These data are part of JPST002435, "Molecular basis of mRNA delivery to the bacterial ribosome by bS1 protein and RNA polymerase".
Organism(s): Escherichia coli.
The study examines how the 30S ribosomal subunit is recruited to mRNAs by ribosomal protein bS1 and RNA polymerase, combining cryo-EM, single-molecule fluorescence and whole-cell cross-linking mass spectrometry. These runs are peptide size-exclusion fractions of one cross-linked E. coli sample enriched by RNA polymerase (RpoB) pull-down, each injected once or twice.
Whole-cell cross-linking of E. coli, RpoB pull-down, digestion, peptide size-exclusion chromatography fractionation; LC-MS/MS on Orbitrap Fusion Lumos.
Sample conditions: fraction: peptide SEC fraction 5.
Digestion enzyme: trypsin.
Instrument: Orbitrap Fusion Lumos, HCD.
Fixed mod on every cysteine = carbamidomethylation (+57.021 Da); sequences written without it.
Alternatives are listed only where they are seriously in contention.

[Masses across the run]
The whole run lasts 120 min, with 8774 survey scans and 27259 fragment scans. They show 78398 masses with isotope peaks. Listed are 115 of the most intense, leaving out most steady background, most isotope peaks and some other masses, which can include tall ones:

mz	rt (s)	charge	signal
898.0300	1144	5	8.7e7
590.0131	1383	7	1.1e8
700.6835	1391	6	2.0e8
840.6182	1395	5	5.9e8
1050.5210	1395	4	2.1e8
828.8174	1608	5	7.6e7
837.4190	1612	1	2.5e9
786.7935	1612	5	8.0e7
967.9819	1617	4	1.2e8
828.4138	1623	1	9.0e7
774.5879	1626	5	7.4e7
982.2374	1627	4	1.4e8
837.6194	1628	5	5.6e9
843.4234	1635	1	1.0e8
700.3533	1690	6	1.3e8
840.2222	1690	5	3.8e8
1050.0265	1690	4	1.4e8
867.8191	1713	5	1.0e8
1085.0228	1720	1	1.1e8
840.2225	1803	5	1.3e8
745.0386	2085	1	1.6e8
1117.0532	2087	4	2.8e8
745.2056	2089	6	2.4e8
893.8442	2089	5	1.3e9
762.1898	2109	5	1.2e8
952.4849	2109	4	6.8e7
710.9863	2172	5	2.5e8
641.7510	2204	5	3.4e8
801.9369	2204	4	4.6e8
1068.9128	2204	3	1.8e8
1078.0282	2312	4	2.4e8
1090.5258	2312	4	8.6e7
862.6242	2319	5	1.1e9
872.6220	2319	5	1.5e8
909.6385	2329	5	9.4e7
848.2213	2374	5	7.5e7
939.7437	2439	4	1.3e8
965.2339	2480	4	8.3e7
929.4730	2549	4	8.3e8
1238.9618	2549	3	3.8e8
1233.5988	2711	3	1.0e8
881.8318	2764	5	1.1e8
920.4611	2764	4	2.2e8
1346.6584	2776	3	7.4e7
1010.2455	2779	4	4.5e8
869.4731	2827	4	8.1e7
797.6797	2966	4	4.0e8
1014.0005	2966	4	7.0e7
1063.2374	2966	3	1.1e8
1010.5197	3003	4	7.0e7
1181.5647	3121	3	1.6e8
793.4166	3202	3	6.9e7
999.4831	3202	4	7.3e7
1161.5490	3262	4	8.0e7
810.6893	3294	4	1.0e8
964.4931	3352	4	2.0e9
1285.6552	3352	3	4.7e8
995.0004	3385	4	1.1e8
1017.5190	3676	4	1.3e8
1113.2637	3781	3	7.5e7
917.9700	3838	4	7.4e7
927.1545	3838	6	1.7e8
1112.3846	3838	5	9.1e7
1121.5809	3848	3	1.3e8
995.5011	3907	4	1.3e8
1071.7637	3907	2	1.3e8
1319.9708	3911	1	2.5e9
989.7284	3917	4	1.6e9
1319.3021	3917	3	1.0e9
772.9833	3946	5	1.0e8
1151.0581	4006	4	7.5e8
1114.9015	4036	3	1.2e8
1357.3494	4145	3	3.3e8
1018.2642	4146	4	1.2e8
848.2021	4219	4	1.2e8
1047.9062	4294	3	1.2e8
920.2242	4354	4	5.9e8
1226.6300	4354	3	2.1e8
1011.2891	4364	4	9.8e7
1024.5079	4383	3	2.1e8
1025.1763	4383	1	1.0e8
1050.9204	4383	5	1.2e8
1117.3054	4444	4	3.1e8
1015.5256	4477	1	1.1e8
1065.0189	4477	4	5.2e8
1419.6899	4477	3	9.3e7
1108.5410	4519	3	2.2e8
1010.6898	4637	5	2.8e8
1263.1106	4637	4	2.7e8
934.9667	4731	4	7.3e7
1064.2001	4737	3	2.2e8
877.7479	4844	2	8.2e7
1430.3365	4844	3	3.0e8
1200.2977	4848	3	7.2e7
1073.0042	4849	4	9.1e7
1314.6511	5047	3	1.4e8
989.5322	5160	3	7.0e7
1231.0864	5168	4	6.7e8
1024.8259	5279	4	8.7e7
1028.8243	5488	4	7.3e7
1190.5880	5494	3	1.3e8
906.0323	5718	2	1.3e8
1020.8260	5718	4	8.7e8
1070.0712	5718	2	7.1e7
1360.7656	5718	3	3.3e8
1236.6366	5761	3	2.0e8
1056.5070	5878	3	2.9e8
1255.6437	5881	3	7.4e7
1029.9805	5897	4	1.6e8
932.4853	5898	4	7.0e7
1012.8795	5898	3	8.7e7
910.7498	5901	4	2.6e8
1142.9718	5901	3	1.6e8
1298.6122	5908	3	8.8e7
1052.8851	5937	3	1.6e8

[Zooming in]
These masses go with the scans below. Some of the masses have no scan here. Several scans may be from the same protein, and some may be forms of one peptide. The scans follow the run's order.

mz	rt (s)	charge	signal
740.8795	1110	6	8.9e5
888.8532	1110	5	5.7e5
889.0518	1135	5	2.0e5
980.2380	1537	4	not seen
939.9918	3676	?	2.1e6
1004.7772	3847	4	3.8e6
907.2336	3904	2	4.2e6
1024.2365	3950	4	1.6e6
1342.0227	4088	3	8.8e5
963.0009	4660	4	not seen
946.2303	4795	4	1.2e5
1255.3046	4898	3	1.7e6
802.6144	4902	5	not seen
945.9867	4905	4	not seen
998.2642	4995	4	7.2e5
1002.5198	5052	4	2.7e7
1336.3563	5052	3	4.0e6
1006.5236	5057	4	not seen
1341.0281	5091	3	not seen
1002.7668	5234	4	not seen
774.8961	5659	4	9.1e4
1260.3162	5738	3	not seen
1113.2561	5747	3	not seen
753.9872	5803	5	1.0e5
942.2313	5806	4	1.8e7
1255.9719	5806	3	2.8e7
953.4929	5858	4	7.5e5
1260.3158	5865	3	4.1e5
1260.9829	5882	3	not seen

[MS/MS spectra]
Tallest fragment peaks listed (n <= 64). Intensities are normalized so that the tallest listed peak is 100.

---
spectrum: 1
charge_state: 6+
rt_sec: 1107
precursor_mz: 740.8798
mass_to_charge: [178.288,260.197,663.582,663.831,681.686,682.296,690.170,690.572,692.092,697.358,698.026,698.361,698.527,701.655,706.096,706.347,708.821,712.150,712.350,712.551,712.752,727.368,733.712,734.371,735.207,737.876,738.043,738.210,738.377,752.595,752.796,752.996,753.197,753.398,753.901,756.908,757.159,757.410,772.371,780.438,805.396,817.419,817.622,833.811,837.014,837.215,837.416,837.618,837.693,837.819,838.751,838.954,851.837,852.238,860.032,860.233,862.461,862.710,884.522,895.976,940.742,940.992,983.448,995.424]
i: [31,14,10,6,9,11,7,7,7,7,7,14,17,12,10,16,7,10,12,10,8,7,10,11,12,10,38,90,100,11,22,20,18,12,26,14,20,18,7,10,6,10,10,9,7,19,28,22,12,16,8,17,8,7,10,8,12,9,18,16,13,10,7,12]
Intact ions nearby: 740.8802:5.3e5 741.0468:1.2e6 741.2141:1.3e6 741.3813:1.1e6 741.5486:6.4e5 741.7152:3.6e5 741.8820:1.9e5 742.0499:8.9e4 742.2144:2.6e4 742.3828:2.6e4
Candidate: WATHGEPSEVNAHPHVSEHIVVVHNGIIENHEPLREELK, probability 0.90
Protein: Glutamine--fructose-6-phosphate aminotransferase [isomerizing] (glmS, Q8XEG2)
Ions assigned: {"y2": 260.197, "b6": 682.296, "y11 2+": 697.358, "y37 6+": 698.026, "b19 3+": 701.655, "b13 2+": 708.821, "precursor-H2O 6+": 737.876, "precursor-NH3 6+": 738.043, "precursor-NH3 6+ 13C": 738.210, "precursor-NH3 6+ 13C2": 738.377, "y12 2+": 753.901, "b21 3+": 772.371, "b22 3+": 805.396, "y14 2+": 838.954, "y7": 884.522, "y15 2+": 895.976, "b18 2+": 983.448, "b9": 995.424}

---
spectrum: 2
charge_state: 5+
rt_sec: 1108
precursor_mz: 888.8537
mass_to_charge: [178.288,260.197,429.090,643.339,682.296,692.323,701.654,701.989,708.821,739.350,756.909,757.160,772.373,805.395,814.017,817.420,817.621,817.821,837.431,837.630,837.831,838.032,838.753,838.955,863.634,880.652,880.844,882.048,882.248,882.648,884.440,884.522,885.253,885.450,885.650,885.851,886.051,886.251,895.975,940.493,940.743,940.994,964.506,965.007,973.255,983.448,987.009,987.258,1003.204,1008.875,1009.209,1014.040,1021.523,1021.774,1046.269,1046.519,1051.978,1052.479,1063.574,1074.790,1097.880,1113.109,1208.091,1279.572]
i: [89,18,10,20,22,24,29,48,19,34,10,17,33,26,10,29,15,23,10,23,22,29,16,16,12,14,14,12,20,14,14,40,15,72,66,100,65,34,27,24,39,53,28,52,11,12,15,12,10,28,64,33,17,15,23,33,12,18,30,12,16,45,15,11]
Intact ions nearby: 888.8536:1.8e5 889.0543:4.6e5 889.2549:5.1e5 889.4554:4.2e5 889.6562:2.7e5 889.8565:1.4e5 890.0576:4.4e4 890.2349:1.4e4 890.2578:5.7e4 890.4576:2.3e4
The same neutral mass as scan 1, at another charge and at about the same time. The peaks in common include that scan's b18 2+, b19 3+, b21 3+, b22 3+, y2, y7, y14 2+ and y15 2+.
Candidate: WATHGEPSEVNAHPHVSEHIVVVHNGIIENHEPLREELK, probability 0.90
Protein: Glutamine--fructose-6-phosphate aminotransferase [isomerizing] (glmS, Q8XEG2)
Ions assigned: {"y2": 260.197, "y16 3+": 643.339, "b6": 682.296, "b19 3+": 701.654, "b19 3+ 13C": 701.989, "b13 2+": 708.821, "b20 3+": 739.350, "b21 3+": 772.373, "b22 3+": 805.395, "y37 5+": 837.431, "y37 5+ 13C": 837.630, "y37 5+ 13C2": 837.831, "y37 5+ 13C3": 838.032, "y14 2+": 838.955, "y7": 884.522, "precursor-H2O 5+": 885.253, "precursor-NH3 5+": 885.450, "precursor-NH3 5+ 13C": 885.650, "precursor-NH3 5+ 13C2": 885.851, "precursor-NH3 5+ 13C3": 886.051, "y15 2+": 895.975, "y16 2+": 964.506, "y16 2+ 13C": 965.007, "b18 2+": 983.448, "y26 3+": 1008.875, "y26 3+ 13C": 1009.209, "y17 2+": 1014.040, "b19 2+": 1051.978, "b19 2+ 13C": 1052.479, "y18 2+": 1063.574, "y19 2+": 1113.109, "b12": 1279.572}

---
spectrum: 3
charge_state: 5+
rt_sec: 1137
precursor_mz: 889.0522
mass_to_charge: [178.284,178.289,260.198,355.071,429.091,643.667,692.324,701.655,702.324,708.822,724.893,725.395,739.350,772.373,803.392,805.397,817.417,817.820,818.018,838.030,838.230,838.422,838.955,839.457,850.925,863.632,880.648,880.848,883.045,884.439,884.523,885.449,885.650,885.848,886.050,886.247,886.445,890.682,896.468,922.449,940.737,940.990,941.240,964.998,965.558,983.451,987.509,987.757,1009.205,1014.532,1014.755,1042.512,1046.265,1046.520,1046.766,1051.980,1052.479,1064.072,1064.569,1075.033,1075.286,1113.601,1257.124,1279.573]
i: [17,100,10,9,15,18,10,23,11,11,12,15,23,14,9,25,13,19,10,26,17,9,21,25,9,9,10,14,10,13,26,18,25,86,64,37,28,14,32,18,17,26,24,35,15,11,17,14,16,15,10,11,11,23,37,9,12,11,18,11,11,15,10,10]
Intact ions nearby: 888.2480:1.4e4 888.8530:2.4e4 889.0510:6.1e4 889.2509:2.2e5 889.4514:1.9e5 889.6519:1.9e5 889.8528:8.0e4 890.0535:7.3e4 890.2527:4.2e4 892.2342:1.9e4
Compared with scan 1, this peptide measures about 0.99 Da heavier. Shared peaks include scan 1's b13 2+, b18 2+, b19 3+, b21 3+, b22 3+, y2, y7 and y14 2+. Moved by the same mass, divided by the ion's charge: scan 1's y15 2+ to 896.468.
Candidate: WATHGEPSEVNAHPHVSEHIVVVHN[Deamidated]GIIENHEPLREELK, probability 0.80; else another sequence or form, probability 0.20
Protein: Glutamine--fructose-6-phosphate aminotransferase [isomerizing] (glmS, Q8XEG2), if the peptide is right
Ions assigned: {"y2": 260.198, "y16 3+": 643.667, "b19 3+": 701.655, "b13 2+": 708.822, "b20 3+": 739.350, "b21 3+": 772.373, "b22 3+": 805.397, "y36 5+": 817.417, "b23 3+": 838.422, "y14 2+": 838.955, "y14 2+ 13C": 839.457, "y7": 884.523, "precursor-H2O 5+": 885.449, "precursor-NH3 5+": 885.650, "precursor-NH3 5+ 13C": 885.848, "precursor-NH3 5+ 13C2": 886.050, "precursor-NH3 5+ 13C3": 886.247, "y15 2+": 896.468, "b25 3+": 922.449, "y16 2+": 964.998, "b18 2+": 983.451, "y26 3+": 1009.205, "y17 2+": 1014.532, "b19 2+": 1051.980, "b19 2+ 13C": 1052.479, "y18 2+": 1064.072, "y18 2+ 13C": 1064.569, "y19 2+": 1113.601, "b23 2+": 1257.124, "b12": 1279.573}

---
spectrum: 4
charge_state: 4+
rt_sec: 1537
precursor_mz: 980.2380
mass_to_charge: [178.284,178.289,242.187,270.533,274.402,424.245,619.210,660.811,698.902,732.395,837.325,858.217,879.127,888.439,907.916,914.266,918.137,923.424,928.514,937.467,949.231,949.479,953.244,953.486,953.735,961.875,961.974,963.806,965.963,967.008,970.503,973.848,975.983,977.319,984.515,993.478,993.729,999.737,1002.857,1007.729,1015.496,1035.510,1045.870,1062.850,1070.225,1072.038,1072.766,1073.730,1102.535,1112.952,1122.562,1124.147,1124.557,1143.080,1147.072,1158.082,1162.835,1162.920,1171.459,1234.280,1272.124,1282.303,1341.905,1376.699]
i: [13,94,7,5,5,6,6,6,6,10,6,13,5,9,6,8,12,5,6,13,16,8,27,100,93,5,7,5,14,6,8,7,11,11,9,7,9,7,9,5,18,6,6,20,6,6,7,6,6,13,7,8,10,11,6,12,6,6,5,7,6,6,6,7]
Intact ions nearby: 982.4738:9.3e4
Candidate: FKDEIVPVMTQSNGQTLVVDTDEQPRTDASAEGLAR, probability 0.60; else another sequence or form, probability 0.40
Protein: Probable acetyl-CoA acetyltransferase (yqeF, Q46939), if the peptide is right
Ions assigned: {"b6": 732.395, "b16 2+": 888.439, "y17-NH3 2+": 907.916, "b8": 928.514, "y18 2+": 965.963, "precursor-NH3 4+": 975.983, "y19 2+": 1015.496, "y30 3+": 1062.850, "y20 2+": 1072.038, "y21 2+": 1122.562, "b21-H2O 2+": 1143.080, "y24 2+": 1272.124}

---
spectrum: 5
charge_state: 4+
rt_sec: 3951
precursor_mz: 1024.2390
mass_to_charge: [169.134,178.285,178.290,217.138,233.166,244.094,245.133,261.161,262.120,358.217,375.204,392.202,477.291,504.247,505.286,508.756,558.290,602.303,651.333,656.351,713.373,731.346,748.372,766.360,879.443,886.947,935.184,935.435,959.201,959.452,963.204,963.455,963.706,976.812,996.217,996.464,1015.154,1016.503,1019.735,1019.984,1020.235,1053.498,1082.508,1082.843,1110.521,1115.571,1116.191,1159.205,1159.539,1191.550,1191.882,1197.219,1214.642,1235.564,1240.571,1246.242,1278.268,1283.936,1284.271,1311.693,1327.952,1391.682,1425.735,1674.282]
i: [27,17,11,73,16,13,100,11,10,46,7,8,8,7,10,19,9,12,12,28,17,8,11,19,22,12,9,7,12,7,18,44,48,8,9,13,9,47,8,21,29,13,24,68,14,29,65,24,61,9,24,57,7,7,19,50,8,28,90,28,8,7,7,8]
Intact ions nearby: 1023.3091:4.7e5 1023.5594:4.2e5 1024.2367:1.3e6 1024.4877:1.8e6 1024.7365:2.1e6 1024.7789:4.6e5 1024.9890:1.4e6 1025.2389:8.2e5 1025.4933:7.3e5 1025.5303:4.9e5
Candidate: IMLFNETSDDFEFNADRYLFAENPVVHLDTATSGSK, probability 0.99
Protein: Exu regulon transcriptional regulator (exuR, P0ACL3)
Ions assigned: {"a2": 217.138, "int LF-CO": 233.166, "int NE": 244.094, "b2": 245.133, "int LF": 261.161, "int FN": 262.120, "b3": 358.217, "int LFN": 375.204, "int MLF": 392.202, "a4": 477.291, "int LFNE": 504.247, "b4": 505.286, "y10 2+": 508.756, "y11 2+": 558.290, "b5-NH3": 602.303, "y7": 651.333, "y13 2+": 656.351, "y14 2+": 713.373, "b6-NH3": 731.346, "b6": 748.372, "y8": 766.360, "y9": 879.443, "y17 2+": 886.947, "y34 4+": 963.204, "y34 4+ 13C": 963.455, "y34 4+ 13C2": 963.706, "y26 3+": 976.812, "y27 3+": 1015.154, "y10": 1016.503, "precursor-H2O 4+": 1019.735, "precursor-NH3 4+": 1019.984, "precursor-NH3 4+ 13C": 1020.235, "y28 3+": 1053.498, "y29 3+": 1082.508, "y29 3+ 13C": 1082.843, "y11": 1115.571, "y30 3+": 1116.191, "y31 3+": 1159.205, "y31 3+ 13C": 1159.539, "y32 3+": 1197.219, "y12": 1214.642, "y33 3+": 1246.242, "y34 3+": 1283.936, "y34 3+ 13C": 1284.271, "y13": 1311.693, "y14": 1425.735}

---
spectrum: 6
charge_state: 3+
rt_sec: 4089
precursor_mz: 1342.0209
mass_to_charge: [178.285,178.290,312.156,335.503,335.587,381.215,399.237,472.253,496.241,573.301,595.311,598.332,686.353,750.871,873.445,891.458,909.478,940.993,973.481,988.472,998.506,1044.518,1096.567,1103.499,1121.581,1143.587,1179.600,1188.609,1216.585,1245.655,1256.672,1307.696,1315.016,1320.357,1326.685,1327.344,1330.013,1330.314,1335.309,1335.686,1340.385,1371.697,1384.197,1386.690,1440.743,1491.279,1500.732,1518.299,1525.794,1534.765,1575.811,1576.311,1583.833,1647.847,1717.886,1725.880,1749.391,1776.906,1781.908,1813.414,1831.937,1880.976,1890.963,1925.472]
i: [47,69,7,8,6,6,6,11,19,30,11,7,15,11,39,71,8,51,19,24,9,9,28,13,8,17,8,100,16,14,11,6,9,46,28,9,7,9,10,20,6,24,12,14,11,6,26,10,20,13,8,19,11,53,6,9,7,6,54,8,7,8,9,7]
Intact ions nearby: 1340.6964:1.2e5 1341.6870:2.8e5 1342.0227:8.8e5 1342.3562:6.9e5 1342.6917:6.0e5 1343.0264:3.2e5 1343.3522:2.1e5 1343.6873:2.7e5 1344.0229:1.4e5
Candidate: NKGVQAM[Oxidation]LDAVIDYLPSPVDVPAINGILDDGKDTPAER isolated at M+1, probability 0.99
Protein: Elongation factor G (fusA, P0A6N0)
Ions assigned: {"int PVD": 312.156, "int PSPV": 381.215, "b4": 399.237, "y4": 472.253, "int PSPVD": 496.241, "y5": 573.301, "int PSPVDV": 595.311, "b6": 598.332, "b13 2+": 686.353, "y14 2+": 750.871, "y8": 873.445, "y17 2+": 891.458, "b9-CH4SO": 909.478, "y18 2+": 940.993, "b9": 973.481, "y9": 988.472, "y19 2+": 998.506, "b10": 1044.518, "y21 2+": 1096.567, "y10": 1103.499, "b21 2+": 1121.581, "b11": 1143.587, "y23-H2O 2+": 1179.600, "y23 2+": 1188.609, "y11": 1216.585, "b12": 1256.672, "b13-CH4SO": 1307.696, "precursor-CH4SO 3+": 1320.357, "y25 2+": 1326.685, "precursor-H2O 3+": 1335.686, "b13": 1371.697, "y26 2+": 1384.197, "y13": 1386.690, "y27 2+": 1440.743, "y14": 1500.732, "b29 2+": 1518.299, "y29 2+": 1525.794, "b14": 1534.765, "b30 2+": 1575.811, "b30 2+ 13C": 1576.311, "b15": 1647.847, "b33 2+": 1725.880, "y17": 1781.908, "b17": 1831.937, "y18": 1880.976, "y36 2+": 1890.963}

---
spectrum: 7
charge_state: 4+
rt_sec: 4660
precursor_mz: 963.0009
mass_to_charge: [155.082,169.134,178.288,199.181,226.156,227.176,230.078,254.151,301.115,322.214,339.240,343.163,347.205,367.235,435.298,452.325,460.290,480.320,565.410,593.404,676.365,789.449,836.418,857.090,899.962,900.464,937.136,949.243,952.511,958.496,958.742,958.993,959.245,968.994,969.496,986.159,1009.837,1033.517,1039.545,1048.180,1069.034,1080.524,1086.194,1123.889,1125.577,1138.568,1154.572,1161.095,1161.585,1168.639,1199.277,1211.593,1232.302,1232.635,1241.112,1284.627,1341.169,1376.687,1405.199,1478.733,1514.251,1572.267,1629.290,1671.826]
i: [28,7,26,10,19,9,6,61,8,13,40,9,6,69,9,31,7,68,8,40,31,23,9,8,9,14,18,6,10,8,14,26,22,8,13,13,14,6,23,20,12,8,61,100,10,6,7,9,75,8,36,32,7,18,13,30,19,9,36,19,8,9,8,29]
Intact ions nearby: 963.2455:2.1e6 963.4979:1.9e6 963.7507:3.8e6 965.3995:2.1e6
Candidate: GPVLILNDAFGALSCALAEHKPYSIGDSYISELATR, probability 0.99
Protein: Ribosomal RNA large subunit methyltransferase G (rlmG, Q8XAK8)
Ions assigned: {"b2": 155.082, "int LI-CO": 199.181, "a3": 226.156, "int LI": 227.176, "int ND": 230.078, "b3": 254.151, "int NDA": 301.115, "a4": 339.240, "int LND": 343.163, "y3": 347.205, "b4": 367.235, "a5": 452.325, "y4": 460.290, "b5": 480.320, "a6": 565.410, "b6": 593.404, "y6": 676.365, "y7": 789.449, "y15 2+": 836.418, "y16 2+": 900.464, "y26 3+": 937.136, "y8": 952.511, "precursor-H2O 4+": 958.496, "precursor-NH3 4+": 958.742, "precursor-NH3 4+ 13C": 958.993, "precursor-NH3 4+ 13C2": 959.245, "y17 2+": 968.994, "y17 2+ 13C": 969.496, "y27 3+": 986.159, "y28 3+": 1009.837, "y18 2+": 1033.517, "y9": 1039.545, "y29 3+": 1048.180, "y19 2+": 1069.034, "y30 3+": 1086.194, "y31 3+": 1123.889, "y20 2+": 1125.577, "y10": 1154.572, "y21 2+": 1161.095, "y32 3+": 1161.585, "b12": 1168.639, "y33 3+": 1199.277, "y11": 1211.593, "y34 3+": 1232.302, "y34 3+ 13C": 1232.635, "y22 2+": 1241.112, "y23 2+": 1284.627, "y24 2+": 1341.169, "y25 2+": 1376.687, "y26 2+": 1405.199, "y27 2+": 1478.733, "y28 2+": 1514.251, "y15": 1671.826}

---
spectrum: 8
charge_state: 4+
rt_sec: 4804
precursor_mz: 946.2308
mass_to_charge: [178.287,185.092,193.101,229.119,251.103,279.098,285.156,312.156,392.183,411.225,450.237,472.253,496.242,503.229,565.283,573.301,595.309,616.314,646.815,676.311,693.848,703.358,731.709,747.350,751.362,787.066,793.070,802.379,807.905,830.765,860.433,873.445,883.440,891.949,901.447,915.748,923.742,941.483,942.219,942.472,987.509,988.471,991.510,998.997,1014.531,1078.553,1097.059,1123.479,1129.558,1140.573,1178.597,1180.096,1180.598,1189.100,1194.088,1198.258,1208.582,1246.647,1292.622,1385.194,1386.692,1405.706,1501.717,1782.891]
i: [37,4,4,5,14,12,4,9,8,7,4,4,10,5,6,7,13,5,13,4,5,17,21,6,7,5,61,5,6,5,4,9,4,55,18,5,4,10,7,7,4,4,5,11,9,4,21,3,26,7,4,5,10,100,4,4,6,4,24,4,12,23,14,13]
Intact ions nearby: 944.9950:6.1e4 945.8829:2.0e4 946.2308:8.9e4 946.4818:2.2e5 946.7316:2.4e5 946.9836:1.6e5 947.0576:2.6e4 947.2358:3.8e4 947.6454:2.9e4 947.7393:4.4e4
Candidate: GVQAM[Oxidation]LDAVIDYLPSPVDVPAIN[Deamidated]GILDDGKDTPAER, probability 0.99
Protein: Elongation factor G (fusA, P0A6N0)
Ions assigned: {"int PS": 185.092, "int LD": 229.119, "int DY-CO": 251.103, "int DY": 279.098, "b3": 285.156, "int PVD": 312.156, "int IDY": 392.183, "int PVDV": 411.225, "y4": 472.253, "int PSPVD": 496.242, "b5": 503.229, "y5": 573.301, "int PSPVDV": 595.309, "b6": 616.314, "y13 2+": 693.848, "y21 3+": 731.709, "y14 2+": 751.362, "y23 3+": 793.070, "b8": 802.379, "y15 2+": 807.905, "y24 3+": 830.765, "y8": 873.445, "b9-H2O": 883.440, "y17 2+": 891.949, "b9": 901.447, "y18 2+": 941.483, "y9": 988.471, "y19 2+": 998.997, "b10": 1014.531, "y21 2+": 1097.059, "b11": 1129.558, "y22 2+": 1140.573, "y23-H2O 2+": 1180.096, "y23-NH3 2+": 1180.598, "y23 2+": 1189.100, "b12": 1292.622, "y13": 1386.692, "b13": 1405.706, "y14": 1501.717, "y17": 1782.891}

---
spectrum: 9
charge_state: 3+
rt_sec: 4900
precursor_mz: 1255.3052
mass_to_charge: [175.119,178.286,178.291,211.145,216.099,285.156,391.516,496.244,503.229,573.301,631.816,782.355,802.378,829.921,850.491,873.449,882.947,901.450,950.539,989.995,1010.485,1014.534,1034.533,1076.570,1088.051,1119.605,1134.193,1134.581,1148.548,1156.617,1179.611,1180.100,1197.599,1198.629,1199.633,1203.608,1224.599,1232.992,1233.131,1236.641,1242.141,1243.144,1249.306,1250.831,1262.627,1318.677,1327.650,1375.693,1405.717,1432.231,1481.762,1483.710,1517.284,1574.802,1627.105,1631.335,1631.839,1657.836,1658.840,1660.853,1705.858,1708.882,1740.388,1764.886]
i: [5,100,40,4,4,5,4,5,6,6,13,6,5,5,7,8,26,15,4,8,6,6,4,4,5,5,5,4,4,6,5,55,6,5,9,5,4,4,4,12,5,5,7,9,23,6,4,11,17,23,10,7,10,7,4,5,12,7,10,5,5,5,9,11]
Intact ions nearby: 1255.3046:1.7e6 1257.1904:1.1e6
Candidate: GVQAM[Oxidation]LDAVIDYLPSPVDVPAIN[Ammonia-loss]GILDDGKDTPAER, probability 0.35; else another sequence or form, probability 0.65
Protein: Elongation factor G (fusA, P0A6N0), if the peptide is right
Ions assigned: {"y1": 175.119, "int LP": 211.145, "b3": 285.156, "int PSPVD": 496.244, "b5": 503.229, "y5": 573.301, "b8": 802.378, "y8": 873.449, "y17 2+": 882.947, "b9": 901.450, "b10-CH4SO": 950.539, "y19 2+": 989.995, "b10": 1014.534, "y21 2+": 1088.051, "y23 2+": 1180.100, "y24 2+": 1236.641, "precursor-H2O 3+": 1249.306, "y26 2+": 1375.693, "b13": 1405.717, "y27 2+": 1432.231, "y28 2+": 1481.762, "y14": 1483.710, "y29 2+": 1517.284, "y30 2+": 1574.802, "y31 2+": 1631.335, "y31 2+ 13C": 1631.839, "y33 2+": 1740.388, "y17": 1764.886}

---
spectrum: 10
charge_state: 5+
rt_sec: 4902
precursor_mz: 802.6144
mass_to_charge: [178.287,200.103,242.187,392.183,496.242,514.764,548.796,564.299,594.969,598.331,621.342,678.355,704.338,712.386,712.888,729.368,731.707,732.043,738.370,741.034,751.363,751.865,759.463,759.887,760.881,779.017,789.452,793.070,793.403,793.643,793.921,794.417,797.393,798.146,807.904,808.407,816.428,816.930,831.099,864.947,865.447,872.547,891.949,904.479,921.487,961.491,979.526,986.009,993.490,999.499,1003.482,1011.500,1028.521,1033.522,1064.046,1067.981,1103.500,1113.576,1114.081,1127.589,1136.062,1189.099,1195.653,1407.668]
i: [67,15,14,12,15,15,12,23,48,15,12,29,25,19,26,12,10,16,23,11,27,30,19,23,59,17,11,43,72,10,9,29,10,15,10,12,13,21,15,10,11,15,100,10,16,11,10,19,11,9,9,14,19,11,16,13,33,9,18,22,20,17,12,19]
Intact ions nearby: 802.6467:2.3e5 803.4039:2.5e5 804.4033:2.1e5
Candidate: NKGVQAMLDAVIDYLPSPVDVPAIN[Deamidated]GILDDGKDTPAER isolated at M+1, probability 0.90
Protein: Elongation factor G (fusA, P0A6N0)
Ions assigned: {"int IDY": 392.183, "int PSPVD": 496.242, "b10 2+": 514.764, "b11 2+": 564.299, "y17 3+": 594.969, "b6": 598.331, "b13 2+": 678.355, "b7": 729.368, "y21 3+": 731.707, "y21 3+ 13C": 732.043, "y14 2+": 751.363, "y14 2+ 13C": 751.865, "b14 2+": 759.887, "y23 3+": 793.070, "y23 3+ 13C": 793.403, "y15 2+": 807.904, "y15 2+ 13C": 808.407, "y7": 816.428, "b16 2+": 864.947, "b16 2+ 13C": 865.447, "y17 2+": 891.949, "b10-NH3": 1011.500, "b10": 1028.521, "b20 2+": 1064.046, "y10": 1103.500, "b21 2+": 1113.576, "b21 2+ 13C": 1114.081, "b11": 1127.589, "y23 2+": 1189.099}

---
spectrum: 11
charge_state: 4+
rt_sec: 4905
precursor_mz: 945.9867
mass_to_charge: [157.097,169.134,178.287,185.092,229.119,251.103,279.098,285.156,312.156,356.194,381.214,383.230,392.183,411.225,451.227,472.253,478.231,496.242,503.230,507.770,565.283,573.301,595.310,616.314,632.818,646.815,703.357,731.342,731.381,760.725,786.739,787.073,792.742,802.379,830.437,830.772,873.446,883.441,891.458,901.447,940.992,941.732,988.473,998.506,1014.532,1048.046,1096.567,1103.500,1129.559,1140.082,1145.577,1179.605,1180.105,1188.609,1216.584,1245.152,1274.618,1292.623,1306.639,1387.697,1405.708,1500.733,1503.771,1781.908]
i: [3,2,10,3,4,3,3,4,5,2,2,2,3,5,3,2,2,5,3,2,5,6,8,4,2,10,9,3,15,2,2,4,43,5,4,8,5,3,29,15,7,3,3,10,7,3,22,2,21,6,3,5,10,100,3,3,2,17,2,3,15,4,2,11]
Relative to scan 8, the neutral mass is about 0.98 Da lighter. The peaks in common include scan 8's b10, b11, b12, b13, y4, y5, y8 and y9. Shifted by that mass, divided by the ion's charge: that scan's y14 to 1500.733, y17 to 1781.908, y17 2+ to 891.458, y18 2+ to 940.992, y19 2+ to 998.506.
Candidate: GVQAM[Oxidation]LDAVIDYLPSPVDVPAINGILDDGKDTPAER, probability 0.99
Protein: Elongation factor G (fusA, P0A6N0)
Ions assigned: {"b2": 157.097, "int PS": 185.092, "int LD": 229.119, "int DY-CO": 251.103, "int DY": 279.098, "b3": 285.156, "int PVD": 312.156, "b4": 356.194, "int PSPV": 381.214, "int IDY": 392.183, "int PVDV": 411.225, "y4": 472.253, "int PSPVD": 496.242, "b5": 503.230, "y5": 573.301, "int PSPVDV": 595.310, "b6": 616.314, "b7": 731.342, "y21 3+": 731.381, "y23 3+": 792.742, "b8": 802.379, "y24 3+": 830.437, "y24 3+ 13C": 830.772, "y8": 873.446, "b9-H2O": 883.441, "y17 2+": 891.458, "b9": 901.447, "y18 2+": 940.992, "precursor-NH3 4+": 941.732, "y9": 988.473, "y19 2+": 998.506, "b10": 1014.532, "y20 2+": 1048.046, "y21 2+": 1096.567, "y10": 1103.500, "b11": 1129.559, "y22 2+": 1140.082, "y23-H2O 2+": 1179.605, "y23-NH3 2+": 1180.105, "y23 2+": 1188.609, "y11": 1216.584, "y24 2+": 1245.152, "b12-H2O": 1274.618, "b12": 1292.623, "b13-H2O": 1387.697, "b13": 1405.708, "y14": 1500.733, "y17": 1781.908}

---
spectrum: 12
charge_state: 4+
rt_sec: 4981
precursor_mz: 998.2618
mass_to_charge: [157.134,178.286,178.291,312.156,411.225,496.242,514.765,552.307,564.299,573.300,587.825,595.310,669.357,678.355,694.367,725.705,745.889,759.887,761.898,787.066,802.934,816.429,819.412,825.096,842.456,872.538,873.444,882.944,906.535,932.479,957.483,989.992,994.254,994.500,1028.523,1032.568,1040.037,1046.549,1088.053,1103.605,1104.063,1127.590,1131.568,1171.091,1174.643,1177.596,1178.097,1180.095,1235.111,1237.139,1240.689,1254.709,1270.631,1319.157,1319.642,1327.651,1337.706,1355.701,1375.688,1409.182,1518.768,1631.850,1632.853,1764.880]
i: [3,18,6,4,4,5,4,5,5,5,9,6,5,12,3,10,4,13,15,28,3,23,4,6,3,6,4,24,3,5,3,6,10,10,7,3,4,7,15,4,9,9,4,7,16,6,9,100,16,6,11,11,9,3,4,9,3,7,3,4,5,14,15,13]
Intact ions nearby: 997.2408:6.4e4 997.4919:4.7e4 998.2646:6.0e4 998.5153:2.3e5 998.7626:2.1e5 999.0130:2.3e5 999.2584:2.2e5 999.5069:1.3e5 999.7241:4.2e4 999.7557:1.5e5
Candidate: NKGVQAMLDAVIDYLPSPVDVPAIN[Ammonia-loss]GILDDGKDTPAER, probability 0.35; else another sequence or form, probability 0.65
Protein: Elongation factor G (fusA, P0A6N0), if the peptide is right
Ions assigned: {"int PVD": 312.156, "int PVDV": 411.225, "int PSPVD": 496.242, "b10 2+": 514.765, "b11 2+": 564.299, "y5": 573.300, "int PSPVDV": 595.310, "b13 2+": 678.355, "y21 3+": 725.705, "b14 2+": 759.887, "y23 3+": 787.066, "y7": 816.429, "b8": 842.456, "y8": 873.444, "y17 2+": 882.944, "y18 2+": 932.479, "b9": 957.483, "y19 2+": 989.992, "b10": 1028.523, "y21 2+": 1088.053, "b11": 1127.590, "y22 2+": 1131.568, "y23-H2O 2+": 1171.091, "y23 2+": 1180.095, "b13": 1355.701, "y26 2+": 1375.688, "b14": 1518.768, "b15": 1631.850, "b15 13C": 1632.853, "y17": 1764.880}

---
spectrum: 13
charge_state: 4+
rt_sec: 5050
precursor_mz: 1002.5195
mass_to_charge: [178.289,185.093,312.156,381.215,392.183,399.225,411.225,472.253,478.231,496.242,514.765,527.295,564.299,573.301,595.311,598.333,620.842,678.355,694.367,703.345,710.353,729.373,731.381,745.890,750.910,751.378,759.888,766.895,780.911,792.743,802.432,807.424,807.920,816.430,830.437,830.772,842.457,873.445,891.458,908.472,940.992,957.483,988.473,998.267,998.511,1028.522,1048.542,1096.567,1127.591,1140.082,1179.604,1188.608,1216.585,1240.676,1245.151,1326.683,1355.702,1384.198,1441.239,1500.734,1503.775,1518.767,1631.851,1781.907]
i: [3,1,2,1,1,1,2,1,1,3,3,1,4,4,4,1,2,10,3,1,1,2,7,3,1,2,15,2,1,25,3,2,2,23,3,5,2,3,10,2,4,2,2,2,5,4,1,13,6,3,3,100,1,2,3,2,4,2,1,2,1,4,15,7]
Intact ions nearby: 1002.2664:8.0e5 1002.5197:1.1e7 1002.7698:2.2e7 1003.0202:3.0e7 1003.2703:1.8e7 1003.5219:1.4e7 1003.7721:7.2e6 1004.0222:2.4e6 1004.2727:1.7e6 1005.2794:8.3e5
Compared with scan 11, the neutral mass is about 226.13 Da heavier. Shared peaks include that scan's y19 2+, y21 2+, y21 3+, y22 2+, y23 2+, y23 3+, y24 2+ and y24 3+. Shifted by that mass: scan 11's b5 to 729.373 (b7 here), b6 to 842.457 (b8 here), b7 to 957.483 (b9 here), b8 to 1028.522 (b10 here), b9 to 1127.591 (b11 here).
Candidate: NKGVQAMLDAVIDYLPSPVDVPAINGILDDGKDTPAER, probability 0.99
Protein: Elongation factor G (fusA, P0A6N0)
Ions assigned: {"int PS": 185.093, "int PVD": 312.156, "int PSPV": 381.215, "int IDY": 392.183, "int LDAV": 399.225, "int PVDV": 411.225, "y4": 472.253, "int PSPVD": 496.242, "b10 2+": 514.765, "b5": 527.295, "b11 2+": 564.299, "y5": 573.301, "int PSPVDV": 595.311, "b6": 598.333, "b12 2+": 620.842, "b13 2+": 678.355, "b7": 729.373, "y21 3+": 731.381, "b14-NH3 2+": 751.378, "b14 2+": 759.888, "y23 3+": 792.743, "b15-NH3 2+": 807.920, "y7": 816.430, "y24 3+": 830.437, "y24 3+ 13C": 830.772, "b8": 842.457, "y8": 873.445, "y17 2+": 891.458, "b17 2+": 908.472, "y18 2+": 940.992, "b9": 957.483, "y9": 988.473, "precursor-NH3 4+": 998.267, "y19 2+": 998.511, "b10": 1028.522, "y21 2+": 1096.567, "b11": 1127.591, "y22 2+": 1140.082, "y23-H2O 2+": 1179.604, "y23 2+": 1188.608, "y11": 1216.585, "b12": 1240.676, "y24 2+": 1245.151, "y25 2+": 1326.683, "b13": 1355.702, "y26 2+": 1384.198, "y14": 1500.734, "b14": 1518.767, "b15": 1631.851, "y17": 1781.907}

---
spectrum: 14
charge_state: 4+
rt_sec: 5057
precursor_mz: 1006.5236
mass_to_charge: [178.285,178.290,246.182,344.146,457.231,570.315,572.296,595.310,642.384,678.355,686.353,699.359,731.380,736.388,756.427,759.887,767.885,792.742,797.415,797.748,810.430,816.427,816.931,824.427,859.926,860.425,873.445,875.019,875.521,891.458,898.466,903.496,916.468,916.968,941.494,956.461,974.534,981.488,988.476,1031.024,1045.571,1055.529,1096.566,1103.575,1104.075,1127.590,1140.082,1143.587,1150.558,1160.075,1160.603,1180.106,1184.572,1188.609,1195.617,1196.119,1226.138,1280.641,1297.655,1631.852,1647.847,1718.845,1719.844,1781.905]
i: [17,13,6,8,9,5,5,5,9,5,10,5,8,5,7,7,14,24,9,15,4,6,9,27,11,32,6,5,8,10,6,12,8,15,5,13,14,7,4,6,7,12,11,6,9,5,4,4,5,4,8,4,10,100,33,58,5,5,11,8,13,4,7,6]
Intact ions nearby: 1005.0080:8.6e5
Relative to scan 13, the neutral mass is about 16.02 Da heavier. The peaks in common include scan 13's y9, y17, y17 2+, y21 2+, y21 3+, y22 2+, y23 2+ and y23 3+. Shifted by that mass, divided by the ion's charge: that scan's b11 to 1143.587, b11 2+ to 572.296, b13 2+ to 686.353, b14 2+ to 767.885, b15 to 1647.847.
Candidate: NKGVQAM[Oxidation]LDAVIDYLPSPVDVPAINGILDDGKDTPAER, probability 0.90
Protein: Elongation factor G (fusA, P0A6N0)
Ions assigned: {"int LDD": 344.146, "int ILDD": 457.231, "b11 2+": 572.296, "int PSPVDV": 595.310, "b13 2+": 686.353, "y21 3+": 731.380, "b14 2+": 767.885, "y23 3+": 792.742, "y7": 816.427, "b15 2+": 824.427, "y8": 873.445, "y17 2+": 891.458, "b17 2+": 916.468, "b17 2+ 13C": 916.968, "b9-NH3": 956.461, "y9": 988.476, "y21 2+": 1096.566, "y22 2+": 1140.082, "b11": 1143.587, "y23-NH3 2+": 1180.106, "y23 2+": 1188.609, "b15": 1647.847, "y17": 1781.905}

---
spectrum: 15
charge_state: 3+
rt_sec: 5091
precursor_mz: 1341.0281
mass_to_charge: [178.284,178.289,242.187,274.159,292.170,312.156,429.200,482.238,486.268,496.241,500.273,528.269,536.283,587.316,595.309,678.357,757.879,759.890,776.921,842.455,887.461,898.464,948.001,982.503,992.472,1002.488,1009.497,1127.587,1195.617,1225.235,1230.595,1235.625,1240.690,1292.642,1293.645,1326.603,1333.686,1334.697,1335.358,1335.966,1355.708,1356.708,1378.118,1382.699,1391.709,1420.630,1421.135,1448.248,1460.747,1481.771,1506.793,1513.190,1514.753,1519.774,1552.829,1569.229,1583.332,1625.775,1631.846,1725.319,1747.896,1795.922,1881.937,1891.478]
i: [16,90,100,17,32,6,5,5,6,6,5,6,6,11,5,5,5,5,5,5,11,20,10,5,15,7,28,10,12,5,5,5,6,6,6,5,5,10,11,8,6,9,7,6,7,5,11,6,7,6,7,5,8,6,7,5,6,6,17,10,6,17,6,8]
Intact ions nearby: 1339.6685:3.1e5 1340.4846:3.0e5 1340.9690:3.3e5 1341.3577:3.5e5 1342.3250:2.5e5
Candidate: NKGVQAMLDAVIDYLPSPVDVPAINGILDDGKDTPAE[Methyl]R, probability 0.35; else another sequence or form, probability 0.65
Protein: Elongation factor G (fusA, P0A6N0), if the peptide is right
Ions assigned: {"int PVD": 312.156, "y4": 486.268, "int PSPVD": 496.241, "y5": 587.316, "int PSPVDV": 595.309, "b13 2+": 678.357, "y14 2+": 757.879, "b14 2+": 759.890, "b8": 842.455, "y8": 887.461, "y17 2+": 898.464, "y18 2+": 948.001, "y9": 1002.488, "b11": 1127.587, "y23 2+": 1195.617, "y11": 1230.595, "b12": 1240.690, "y25 2+": 1333.686, "precursor-NH3 3+": 1335.358, "b13": 1355.708, "b13 13C": 1356.708, "y13-H2O": 1382.699, "y14": 1514.753, "b15": 1631.846, "y33 2+": 1747.896, "y17": 1795.922}

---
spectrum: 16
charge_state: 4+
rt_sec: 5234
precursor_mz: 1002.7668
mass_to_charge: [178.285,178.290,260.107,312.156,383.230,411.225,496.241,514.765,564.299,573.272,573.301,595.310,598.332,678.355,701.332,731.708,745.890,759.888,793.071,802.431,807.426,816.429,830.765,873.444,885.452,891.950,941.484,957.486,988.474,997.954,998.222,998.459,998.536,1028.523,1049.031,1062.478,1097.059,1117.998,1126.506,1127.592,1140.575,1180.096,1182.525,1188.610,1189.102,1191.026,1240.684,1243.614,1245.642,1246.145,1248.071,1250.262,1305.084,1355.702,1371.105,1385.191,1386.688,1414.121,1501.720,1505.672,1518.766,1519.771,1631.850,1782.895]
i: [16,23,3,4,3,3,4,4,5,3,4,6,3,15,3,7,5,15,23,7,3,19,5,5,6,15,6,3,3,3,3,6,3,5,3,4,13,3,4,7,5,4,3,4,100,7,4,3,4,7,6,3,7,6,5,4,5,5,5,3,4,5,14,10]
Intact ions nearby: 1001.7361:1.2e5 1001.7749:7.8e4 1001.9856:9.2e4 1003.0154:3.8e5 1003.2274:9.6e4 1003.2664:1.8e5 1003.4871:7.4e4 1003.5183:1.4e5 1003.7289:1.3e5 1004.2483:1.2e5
Compared with scan 13, the neutral mass is about 0.99 Da heavier. Recurring here: that scan's b13 2+, b14, b14 2+, b15, y5, y7, y8 and y9. Moved by the same mass, divided by the ion's charge: that scan's y14 to 1501.720, y17 to 1782.895, y17 2+ to 891.950, y18 2+ to 941.484, y21 2+ to 1097.059.
Candidate: NKGVQAMLDAVIDYLPSPVDVPAIN[Deamidated]GILDDGKDTPAER, probability 0.90
Protein: Elongation factor G (fusA, P0A6N0)
Ions assigned: {"int PVD": 312.156, "int PVDV": 411.225, "int PSPVD": 496.241, "b10 2+": 514.765, "b11 2+": 564.299, "y5": 573.301, "int PSPVDV": 595.310, "b6": 598.332, "b13 2+": 678.355, "y21 3+": 731.708, "b14 2+": 759.888, "y23 3+": 793.071, "b15-H2O 2+": 807.426, "y7": 816.429, "y24 3+": 830.765, "y8": 873.444, "y17 2+": 891.950, "y18 2+": 941.484, "b9": 957.486, "y9": 988.474, "b10": 1028.523, "y21 2+": 1097.059, "b11": 1127.592, "y22 2+": 1140.575, "y23-H2O 2+": 1180.096, "b23-H2O 2+": 1188.610, "y23 2+": 1189.102, "b12": 1240.684, "y24 2+": 1245.642, "y24 2+ 13C": 1246.145, "b13": 1355.702, "y13": 1386.688, "y14": 1501.720, "b14": 1518.766, "b14 13C": 1519.771, "b15": 1631.850, "y17": 1782.895}

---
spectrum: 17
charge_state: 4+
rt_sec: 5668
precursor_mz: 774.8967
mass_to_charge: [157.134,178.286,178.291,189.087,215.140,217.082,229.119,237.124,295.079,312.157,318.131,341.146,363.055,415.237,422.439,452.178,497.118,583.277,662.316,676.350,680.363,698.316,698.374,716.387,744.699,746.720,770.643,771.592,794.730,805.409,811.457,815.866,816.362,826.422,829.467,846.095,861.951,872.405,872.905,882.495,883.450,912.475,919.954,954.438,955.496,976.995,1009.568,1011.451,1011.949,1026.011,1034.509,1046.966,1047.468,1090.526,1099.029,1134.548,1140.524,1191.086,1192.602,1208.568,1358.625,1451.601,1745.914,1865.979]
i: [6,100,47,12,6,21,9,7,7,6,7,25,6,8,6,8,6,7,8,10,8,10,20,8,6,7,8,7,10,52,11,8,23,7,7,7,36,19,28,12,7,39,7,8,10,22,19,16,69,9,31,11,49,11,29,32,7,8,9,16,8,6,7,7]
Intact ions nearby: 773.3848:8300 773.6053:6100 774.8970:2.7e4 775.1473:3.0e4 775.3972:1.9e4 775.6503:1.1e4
Candidate: SETIATLLAEDETLDENELGEILHAIEK, probability 0.90
Protein: Polyribonucleotide nucleotidyltransferase (pnp, Q8X9M3)
Ions assigned: {"a2": 189.087, "b2": 217.082, "b3": 318.131, "b7-H2O": 698.374, "b7": 716.387, "precursor-NH3 4+": 770.643, "y14 2+": 805.409, "b8-H2O": 811.457, "b8": 829.467, "y15 2+": 861.951, "b9-H2O": 882.495, "y16 2+": 912.475, "y17 2+": 976.995, "y9": 1009.568, "y18 2+": 1034.509, "y19-NH3 2+": 1090.526, "y19 2+": 1099.029, "y20 2+": 1134.548, "y21 2+": 1191.086}

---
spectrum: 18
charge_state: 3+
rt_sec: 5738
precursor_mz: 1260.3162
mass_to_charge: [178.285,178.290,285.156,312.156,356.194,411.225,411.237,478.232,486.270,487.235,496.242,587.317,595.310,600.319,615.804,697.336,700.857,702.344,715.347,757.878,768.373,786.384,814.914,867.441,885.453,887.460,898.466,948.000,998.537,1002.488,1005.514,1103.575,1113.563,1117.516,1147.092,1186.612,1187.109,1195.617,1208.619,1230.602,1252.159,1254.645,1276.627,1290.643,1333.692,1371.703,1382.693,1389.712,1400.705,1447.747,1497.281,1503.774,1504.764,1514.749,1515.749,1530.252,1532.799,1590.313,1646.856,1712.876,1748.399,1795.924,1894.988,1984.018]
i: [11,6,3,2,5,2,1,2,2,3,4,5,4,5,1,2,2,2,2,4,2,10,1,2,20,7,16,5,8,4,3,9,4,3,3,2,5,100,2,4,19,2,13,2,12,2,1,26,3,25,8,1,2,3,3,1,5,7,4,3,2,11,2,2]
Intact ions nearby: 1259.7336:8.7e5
Candidate: GVQAMLDAVIDYLPSPVDVPAINGILDDGKDTPAE[Methyl]R, probability 0.85; else another sequence or form, probability 0.15
Protein: Elongation factor G (fusA, P0A6N0)
Ions assigned: {"b3": 285.156, "int PVD": 312.156, "b4": 356.194, "int PVDV": 411.225, "y4": 486.270, "b5": 487.235, "int PSPVD": 496.242, "y5": 587.317, "int PSPVDV": 595.310, "b6": 600.319, "y11 2+": 615.804, "b7-H2O": 697.336, "y13 2+": 700.857, "y6": 702.344, "b7": 715.347, "y14 2+": 757.878, "b8-H2O": 768.373, "b8": 786.384, "b9-H2O": 867.441, "b9": 885.453, "y8": 887.460, "y17 2+": 898.466, "y18 2+": 948.000, "b10": 998.537, "y9": 1002.488, "y19 2+": 1005.514, "y21 2+": 1103.575, "b11": 1113.563, "y10": 1117.516, "y22 2+": 1147.092, "y23-H2O 2+": 1186.612, "y23-NH3 2+": 1187.109, "y23 2+": 1195.617, "y11": 1230.602, "y24 2+": 1252.159, "precursor-NH3 3+": 1254.645, "b12": 1276.627, "y25 2+": 1333.692, "b13-H2O": 1371.703, "y13-H2O": 1382.693, "b13": 1389.712, "y13": 1400.705, "y27 2+": 1447.747, "y28 2+": 1497.281, "y14": 1514.749, "y14 13C": 1515.749, "y29 2+": 1532.799, "y30 2+": 1590.313, "y31 2+": 1646.856, "y17": 1795.924, "y18": 1894.988, "b19": 1984.018}

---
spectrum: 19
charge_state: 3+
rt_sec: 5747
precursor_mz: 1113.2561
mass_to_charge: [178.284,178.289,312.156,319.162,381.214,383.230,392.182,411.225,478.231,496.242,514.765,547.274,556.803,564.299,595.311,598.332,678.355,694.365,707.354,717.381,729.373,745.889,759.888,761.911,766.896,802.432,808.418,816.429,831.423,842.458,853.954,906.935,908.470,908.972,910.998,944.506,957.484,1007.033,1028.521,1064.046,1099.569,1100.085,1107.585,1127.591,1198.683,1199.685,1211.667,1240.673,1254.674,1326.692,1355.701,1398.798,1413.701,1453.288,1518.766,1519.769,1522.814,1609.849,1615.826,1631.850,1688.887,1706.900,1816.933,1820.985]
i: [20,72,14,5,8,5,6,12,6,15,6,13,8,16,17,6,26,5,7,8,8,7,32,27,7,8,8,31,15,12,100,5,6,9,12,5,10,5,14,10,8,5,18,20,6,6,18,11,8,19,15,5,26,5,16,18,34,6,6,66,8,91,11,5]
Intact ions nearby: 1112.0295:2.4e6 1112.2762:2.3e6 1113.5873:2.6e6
Compared with scan 13, the neutral mass is about 669.30 Da lighter. The peaks in common include that scan's b11 2+, b12, b13, b13 2+, b14, b14 2+, b15 and b17 2+. Moved by the same mass, divided by the ion's charge: scan 13's y9 to 319.162 (y3 here), y11 to 547.274 (y5 here), y14 to 831.423 (y8 here), y17 2+ to 556.803 (y11 2+ here), y21 2+ to 761.911 (y15 2+ here).
Candidate: NKGVQAMLDAVIDYLPSPVDVPAINGILDDGK, probability 0.99
Protein: Elongation factor G (fusA, P0A6N0)
Ions assigned: {"int PVD": 312.156, "y3": 319.162, "int PSPV": 381.214, "int IDY": 392.182, "int PVDV": 411.225, "int PSPVD": 496.242, "b10 2+": 514.765, "y5": 547.274, "y11 2+": 556.803, "b11 2+": 564.299, "int PSPVDV": 595.311, "b6": 598.332, "b13 2+": 678.355, "y7": 717.381, "b7": 729.373, "b14 2+": 759.888, "y15 2+": 761.911, "b15 2+": 816.429, "y8": 831.423, "b8": 842.458, "y17 2+": 853.954, "b17 2+": 908.470, "b17 2+ 13C": 908.972, "y9": 944.506, "b9": 957.484, "b10": 1028.521, "b20 2+": 1064.046, "precursor-NH3 3+": 1107.585, "b11": 1127.591, "y12": 1211.667, "b12": 1240.673, "y13": 1326.692, "b13": 1355.701, "b14": 1518.766, "b14 13C": 1519.769, "y15": 1522.814, "y16": 1609.849, "b15": 1631.850, "y17-H2O": 1688.887, "y17": 1706.900}

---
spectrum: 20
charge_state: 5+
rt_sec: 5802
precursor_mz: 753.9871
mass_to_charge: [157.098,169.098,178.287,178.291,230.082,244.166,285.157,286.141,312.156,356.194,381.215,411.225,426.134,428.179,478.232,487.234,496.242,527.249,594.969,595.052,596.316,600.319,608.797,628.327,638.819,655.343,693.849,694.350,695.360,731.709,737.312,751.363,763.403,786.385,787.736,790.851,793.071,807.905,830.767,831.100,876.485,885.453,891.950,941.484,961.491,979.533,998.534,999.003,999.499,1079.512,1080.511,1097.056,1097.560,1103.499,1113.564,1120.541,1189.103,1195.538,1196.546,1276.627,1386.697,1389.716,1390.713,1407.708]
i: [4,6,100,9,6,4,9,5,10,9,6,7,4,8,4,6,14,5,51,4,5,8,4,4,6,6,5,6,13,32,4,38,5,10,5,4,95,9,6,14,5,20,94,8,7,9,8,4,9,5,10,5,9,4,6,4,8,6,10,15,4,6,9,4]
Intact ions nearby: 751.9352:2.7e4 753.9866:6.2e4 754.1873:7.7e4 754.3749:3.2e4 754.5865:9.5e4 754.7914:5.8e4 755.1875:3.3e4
Compared with scan 8, the neutral mass is about 15.99 Da lighter. The peaks in common include that scan's y17 2+, y18 2+, y19 2+, y21 2+, y21 3+, y23 2+, y23 3+ and y24 3+. Moved by the same mass: scan 8's b5 to 487.234, b6 to 600.319, b8 to 786.385, b9 to 885.453, b10 to 998.534.
Candidate: GVQAMLDAVIDYLPSPVDVPAIN[Deamidated]GILDDGKDTPAER, probability 0.98
Protein: Elongation factor G (fusA, P0A6N0)
Ions assigned: {"b2": 157.098, "int PA": 169.098, "b3": 285.157, "int DAV": 286.141, "int PVD": 312.156, "b4": 356.194, "int PSPV": 381.215, "int PVDV": 411.225, "b5": 487.234, "int PSPVD": 496.242, "y17 3+": 594.969, "b6": 600.319, "y11 2+": 608.797, "y13 2+": 693.849, "y13 2+ 13C": 694.350, "y21 3+": 731.709, "y14 2+": 751.363, "b8": 786.385, "y23 3+": 793.071, "y15 2+": 807.905, "y24 3+": 830.767, "y24 3+ 13C": 831.100, "b9": 885.453, "y17 2+": 891.950, "y18 2+": 941.484, "b10": 998.534, "y19 2+": 999.003, "y19 2+ 13C": 999.499, "y21 2+": 1097.056, "y21 2+ 13C": 1097.560, "y10": 1103.499, "b11": 1113.564, "y23 2+": 1189.103, "b12": 1276.627, "y13": 1386.697, "b13": 1389.716, "b13 13C": 1390.713}

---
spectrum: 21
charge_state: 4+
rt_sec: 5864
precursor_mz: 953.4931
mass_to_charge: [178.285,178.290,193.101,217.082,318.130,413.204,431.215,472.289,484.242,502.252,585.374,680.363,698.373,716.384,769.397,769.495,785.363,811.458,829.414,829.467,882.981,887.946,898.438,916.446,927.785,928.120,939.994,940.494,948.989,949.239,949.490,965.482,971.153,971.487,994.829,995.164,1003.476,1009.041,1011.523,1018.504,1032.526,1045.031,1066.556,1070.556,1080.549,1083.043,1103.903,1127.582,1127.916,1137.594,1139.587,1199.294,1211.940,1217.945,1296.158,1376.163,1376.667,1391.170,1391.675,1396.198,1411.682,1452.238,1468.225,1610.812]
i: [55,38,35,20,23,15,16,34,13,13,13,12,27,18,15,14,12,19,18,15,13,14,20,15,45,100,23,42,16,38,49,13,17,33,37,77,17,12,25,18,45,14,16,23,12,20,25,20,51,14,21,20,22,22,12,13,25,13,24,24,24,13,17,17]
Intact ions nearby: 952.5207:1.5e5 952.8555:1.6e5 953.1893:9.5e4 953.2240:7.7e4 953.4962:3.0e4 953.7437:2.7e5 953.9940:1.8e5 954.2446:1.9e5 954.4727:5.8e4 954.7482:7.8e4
Candidate: SETIATLLAEDETLDENELGEILHAIEKN[Deamidated]VVRSR isolated at M+2, probability 0.30; else SETIATLLAEDETLDEN[Deamidated]ELGEILHAIEKNVVRSR isolated at M+2, probability 0.25; else SETIATLLAEDETLDENELGEILHAIEKNVVRSR isolated at M+3, probability 0.05; else another sequence or form, probability 0.40
Protein: Polyribonucleotide nucleotidyltransferase (pnp, Q8X9M3), if the peptide is right
Ions assigned for the leading candidate: {"b2": 217.082, "b3": 318.130, "b4-H2O": 413.204, "b4": 431.215, "b5-H2O": 484.242, "b5": 502.252, "b7-H2O": 698.373, "b7": 716.384, "b8-H2O": 811.458, "b8": 829.467}

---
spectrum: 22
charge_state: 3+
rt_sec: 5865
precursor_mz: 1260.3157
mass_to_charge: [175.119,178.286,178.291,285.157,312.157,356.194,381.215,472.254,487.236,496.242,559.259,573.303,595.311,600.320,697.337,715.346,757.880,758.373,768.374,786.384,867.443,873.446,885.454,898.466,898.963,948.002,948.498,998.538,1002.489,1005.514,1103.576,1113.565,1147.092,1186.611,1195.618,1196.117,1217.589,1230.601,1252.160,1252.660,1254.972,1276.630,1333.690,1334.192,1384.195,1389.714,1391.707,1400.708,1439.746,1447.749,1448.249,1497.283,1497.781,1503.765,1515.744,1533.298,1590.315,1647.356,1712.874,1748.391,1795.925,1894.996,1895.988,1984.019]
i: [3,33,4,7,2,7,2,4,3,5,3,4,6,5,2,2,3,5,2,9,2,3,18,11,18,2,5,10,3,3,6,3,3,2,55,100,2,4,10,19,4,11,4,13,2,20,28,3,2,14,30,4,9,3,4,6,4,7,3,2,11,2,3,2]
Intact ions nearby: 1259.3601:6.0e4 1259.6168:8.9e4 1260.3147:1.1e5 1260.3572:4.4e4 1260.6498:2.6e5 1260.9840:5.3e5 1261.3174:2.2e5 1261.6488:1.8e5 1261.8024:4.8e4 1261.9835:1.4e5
Candidate: unassigned

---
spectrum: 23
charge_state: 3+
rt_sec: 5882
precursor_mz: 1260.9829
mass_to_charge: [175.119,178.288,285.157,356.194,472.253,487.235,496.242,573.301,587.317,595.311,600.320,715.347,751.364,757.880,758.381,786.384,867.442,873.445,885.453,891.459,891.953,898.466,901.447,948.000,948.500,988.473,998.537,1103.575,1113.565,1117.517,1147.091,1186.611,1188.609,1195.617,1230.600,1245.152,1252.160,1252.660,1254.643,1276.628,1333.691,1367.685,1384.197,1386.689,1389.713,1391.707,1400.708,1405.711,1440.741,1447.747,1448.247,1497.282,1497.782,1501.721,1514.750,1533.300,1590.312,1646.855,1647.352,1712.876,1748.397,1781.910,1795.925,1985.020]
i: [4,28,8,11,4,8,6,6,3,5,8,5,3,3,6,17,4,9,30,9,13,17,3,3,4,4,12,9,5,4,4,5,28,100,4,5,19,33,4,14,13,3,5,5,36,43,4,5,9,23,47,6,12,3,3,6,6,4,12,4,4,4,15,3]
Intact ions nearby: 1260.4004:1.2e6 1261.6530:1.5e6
Candidate: GVQAMLDAVIDYLP[Oxidation]SPVDVPAINGILDDGKDTPAER, probability 0.50; else GVQAMLDAVIDYLPSP[Oxidation]VDVPAINGILDDGKDTPAER, probability 0.50
Protein: Elongation factor G (fusA, P0A6N0)
Ions assigned for the leading candidate: {"y1": 175.119, "b3": 285.157, "b4": 356.194, "y4": 472.253, "b5": 487.235, "y5": 573.301, "b6": 600.320, "b7": 715.347, "b8": 786.384, "b9-H2O": 867.442, "y8": 873.445, "b9": 885.453, "y17 2+": 891.459, "y17 2+ 13C": 891.953, "y9": 988.473, "b10": 998.537, "b11": 1113.565, "b12": 1276.628, "y13": 1386.689, "b13": 1389.713, "y17": 1781.910}

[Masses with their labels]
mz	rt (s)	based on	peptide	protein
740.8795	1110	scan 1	WATHGEPSEVNAHPHVSEHIVVVHNGIIENHEPLREELK	glmS
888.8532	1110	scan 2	WATHGEPSEVNAHPHVSEHIVVVHNGIIENHEPLREELK	glmS
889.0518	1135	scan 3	WATHGEPSEVNAHPHVSEHIVVVHN[Deamidated]GIIENHEPLREELK (uncertain)	glmS, if the peptide is right
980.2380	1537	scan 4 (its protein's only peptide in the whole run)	FKDEIVPVMTQSNGQTLVVDTDEQPRTDASAEGLAR (uncertain)	yqeF, if the peptide is right (rests on one peptide)
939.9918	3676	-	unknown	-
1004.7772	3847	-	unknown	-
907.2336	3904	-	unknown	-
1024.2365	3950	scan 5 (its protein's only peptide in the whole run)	IMLFNETSDDFEFNADRYLFAENPVVHLDTATSGSK	exuR (rests on one peptide)
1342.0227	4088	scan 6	NKGVQAM[Oxidation]LDAVIDYLPSPVDVPAINGILDDGKDTPAER isolated at M+1	fusA
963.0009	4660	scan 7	GPVLILNDAFGALSCALAEHKPYSIGDSYISELATR	rlmG
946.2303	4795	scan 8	GVQAM[Oxidation]LDAVIDYLPSPVDVPAIN[Deamidated]GILDDGKDTPAER	fusA
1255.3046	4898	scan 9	GVQAM[Oxidation]LDAVIDYLPSPVDVPAIN[Ammonia-loss]GILDDGKDTPAER (only a guess)	fusA, if the peptide is right
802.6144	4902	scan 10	NKGVQAMLDAVIDYLPSPVDVPAIN[Deamidated]GILDDGKDTPAER isolated at M+1	fusA
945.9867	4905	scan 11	GVQAM[Oxidation]LDAVIDYLPSPVDVPAINGILDDGKDTPAER	fusA
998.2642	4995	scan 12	NKGVQAMLDAVIDYLPSPVDVPAIN[Ammonia-loss]GILDDGKDTPAER (only a guess)	fusA, if the peptide is right
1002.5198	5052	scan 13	NKGVQAMLDAVIDYLPSPVDVPAINGILDDGKDTPAER	fusA
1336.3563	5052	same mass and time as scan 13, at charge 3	NKGVQAMLDAVIDYLPSPVDVPAINGILDDGKDTPAER	fusA
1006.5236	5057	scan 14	NKGVQAM[Oxidation]LDAVIDYLPSPVDVPAINGILDDGKDTPAER	fusA
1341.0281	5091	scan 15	NKGVQAMLDAVIDYLPSPVDVPAINGILDDGKDTPAE[Methyl]R (only a guess)	fusA, if the peptide is right
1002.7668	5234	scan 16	NKGVQAMLDAVIDYLPSPVDVPAIN[Deamidated]GILDDGKDTPAER	fusA
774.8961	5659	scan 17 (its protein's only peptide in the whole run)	SETIATLLAEDETLDENELGEILHAIEK	pnp (rests on one peptide)
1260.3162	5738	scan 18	GVQAMLDAVIDYLPSPVDVPAINGILDDGKDTPAE[Methyl]R	fusA
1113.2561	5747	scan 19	NKGVQAMLDAVIDYLPSPVDVPAINGILDDGK	fusA
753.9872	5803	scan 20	GVQAMLDAVIDYLPSPVDVPAIN[Deamidated]GILDDGKDTPAER	fusA
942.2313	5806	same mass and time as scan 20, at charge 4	GVQAMLDAVIDYLPSPVDVPAIN[Deamidated]GILDDGKDTPAER	fusA
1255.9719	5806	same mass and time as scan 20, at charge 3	GVQAMLDAVIDYLPSPVDVPAIN[Deamidated]GILDDGKDTPAER	fusA
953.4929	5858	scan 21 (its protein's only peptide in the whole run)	SETIATLLAEDETLDENELGEILHAIEKN[Deamidated]VVRSR isolated at M+2 (only a guess)	pnp, if the peptide is right (rests on one peptide)
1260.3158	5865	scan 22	unknown	-
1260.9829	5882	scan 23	GVQAMLDAVIDYLP[Oxidation]SPVDVPAINGILDDGKDTPAER (site uncertain)	fusA

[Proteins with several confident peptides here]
- Scans 6, 8, 10, 11, 13, 14, 16, 18, 19, 20 and 23: 3 peptides of Elongation factor G (fusA, P0A6N0). These scans cover residues 272-309 of its 704 residues. Scans 9, 12 and 15 may belong here too.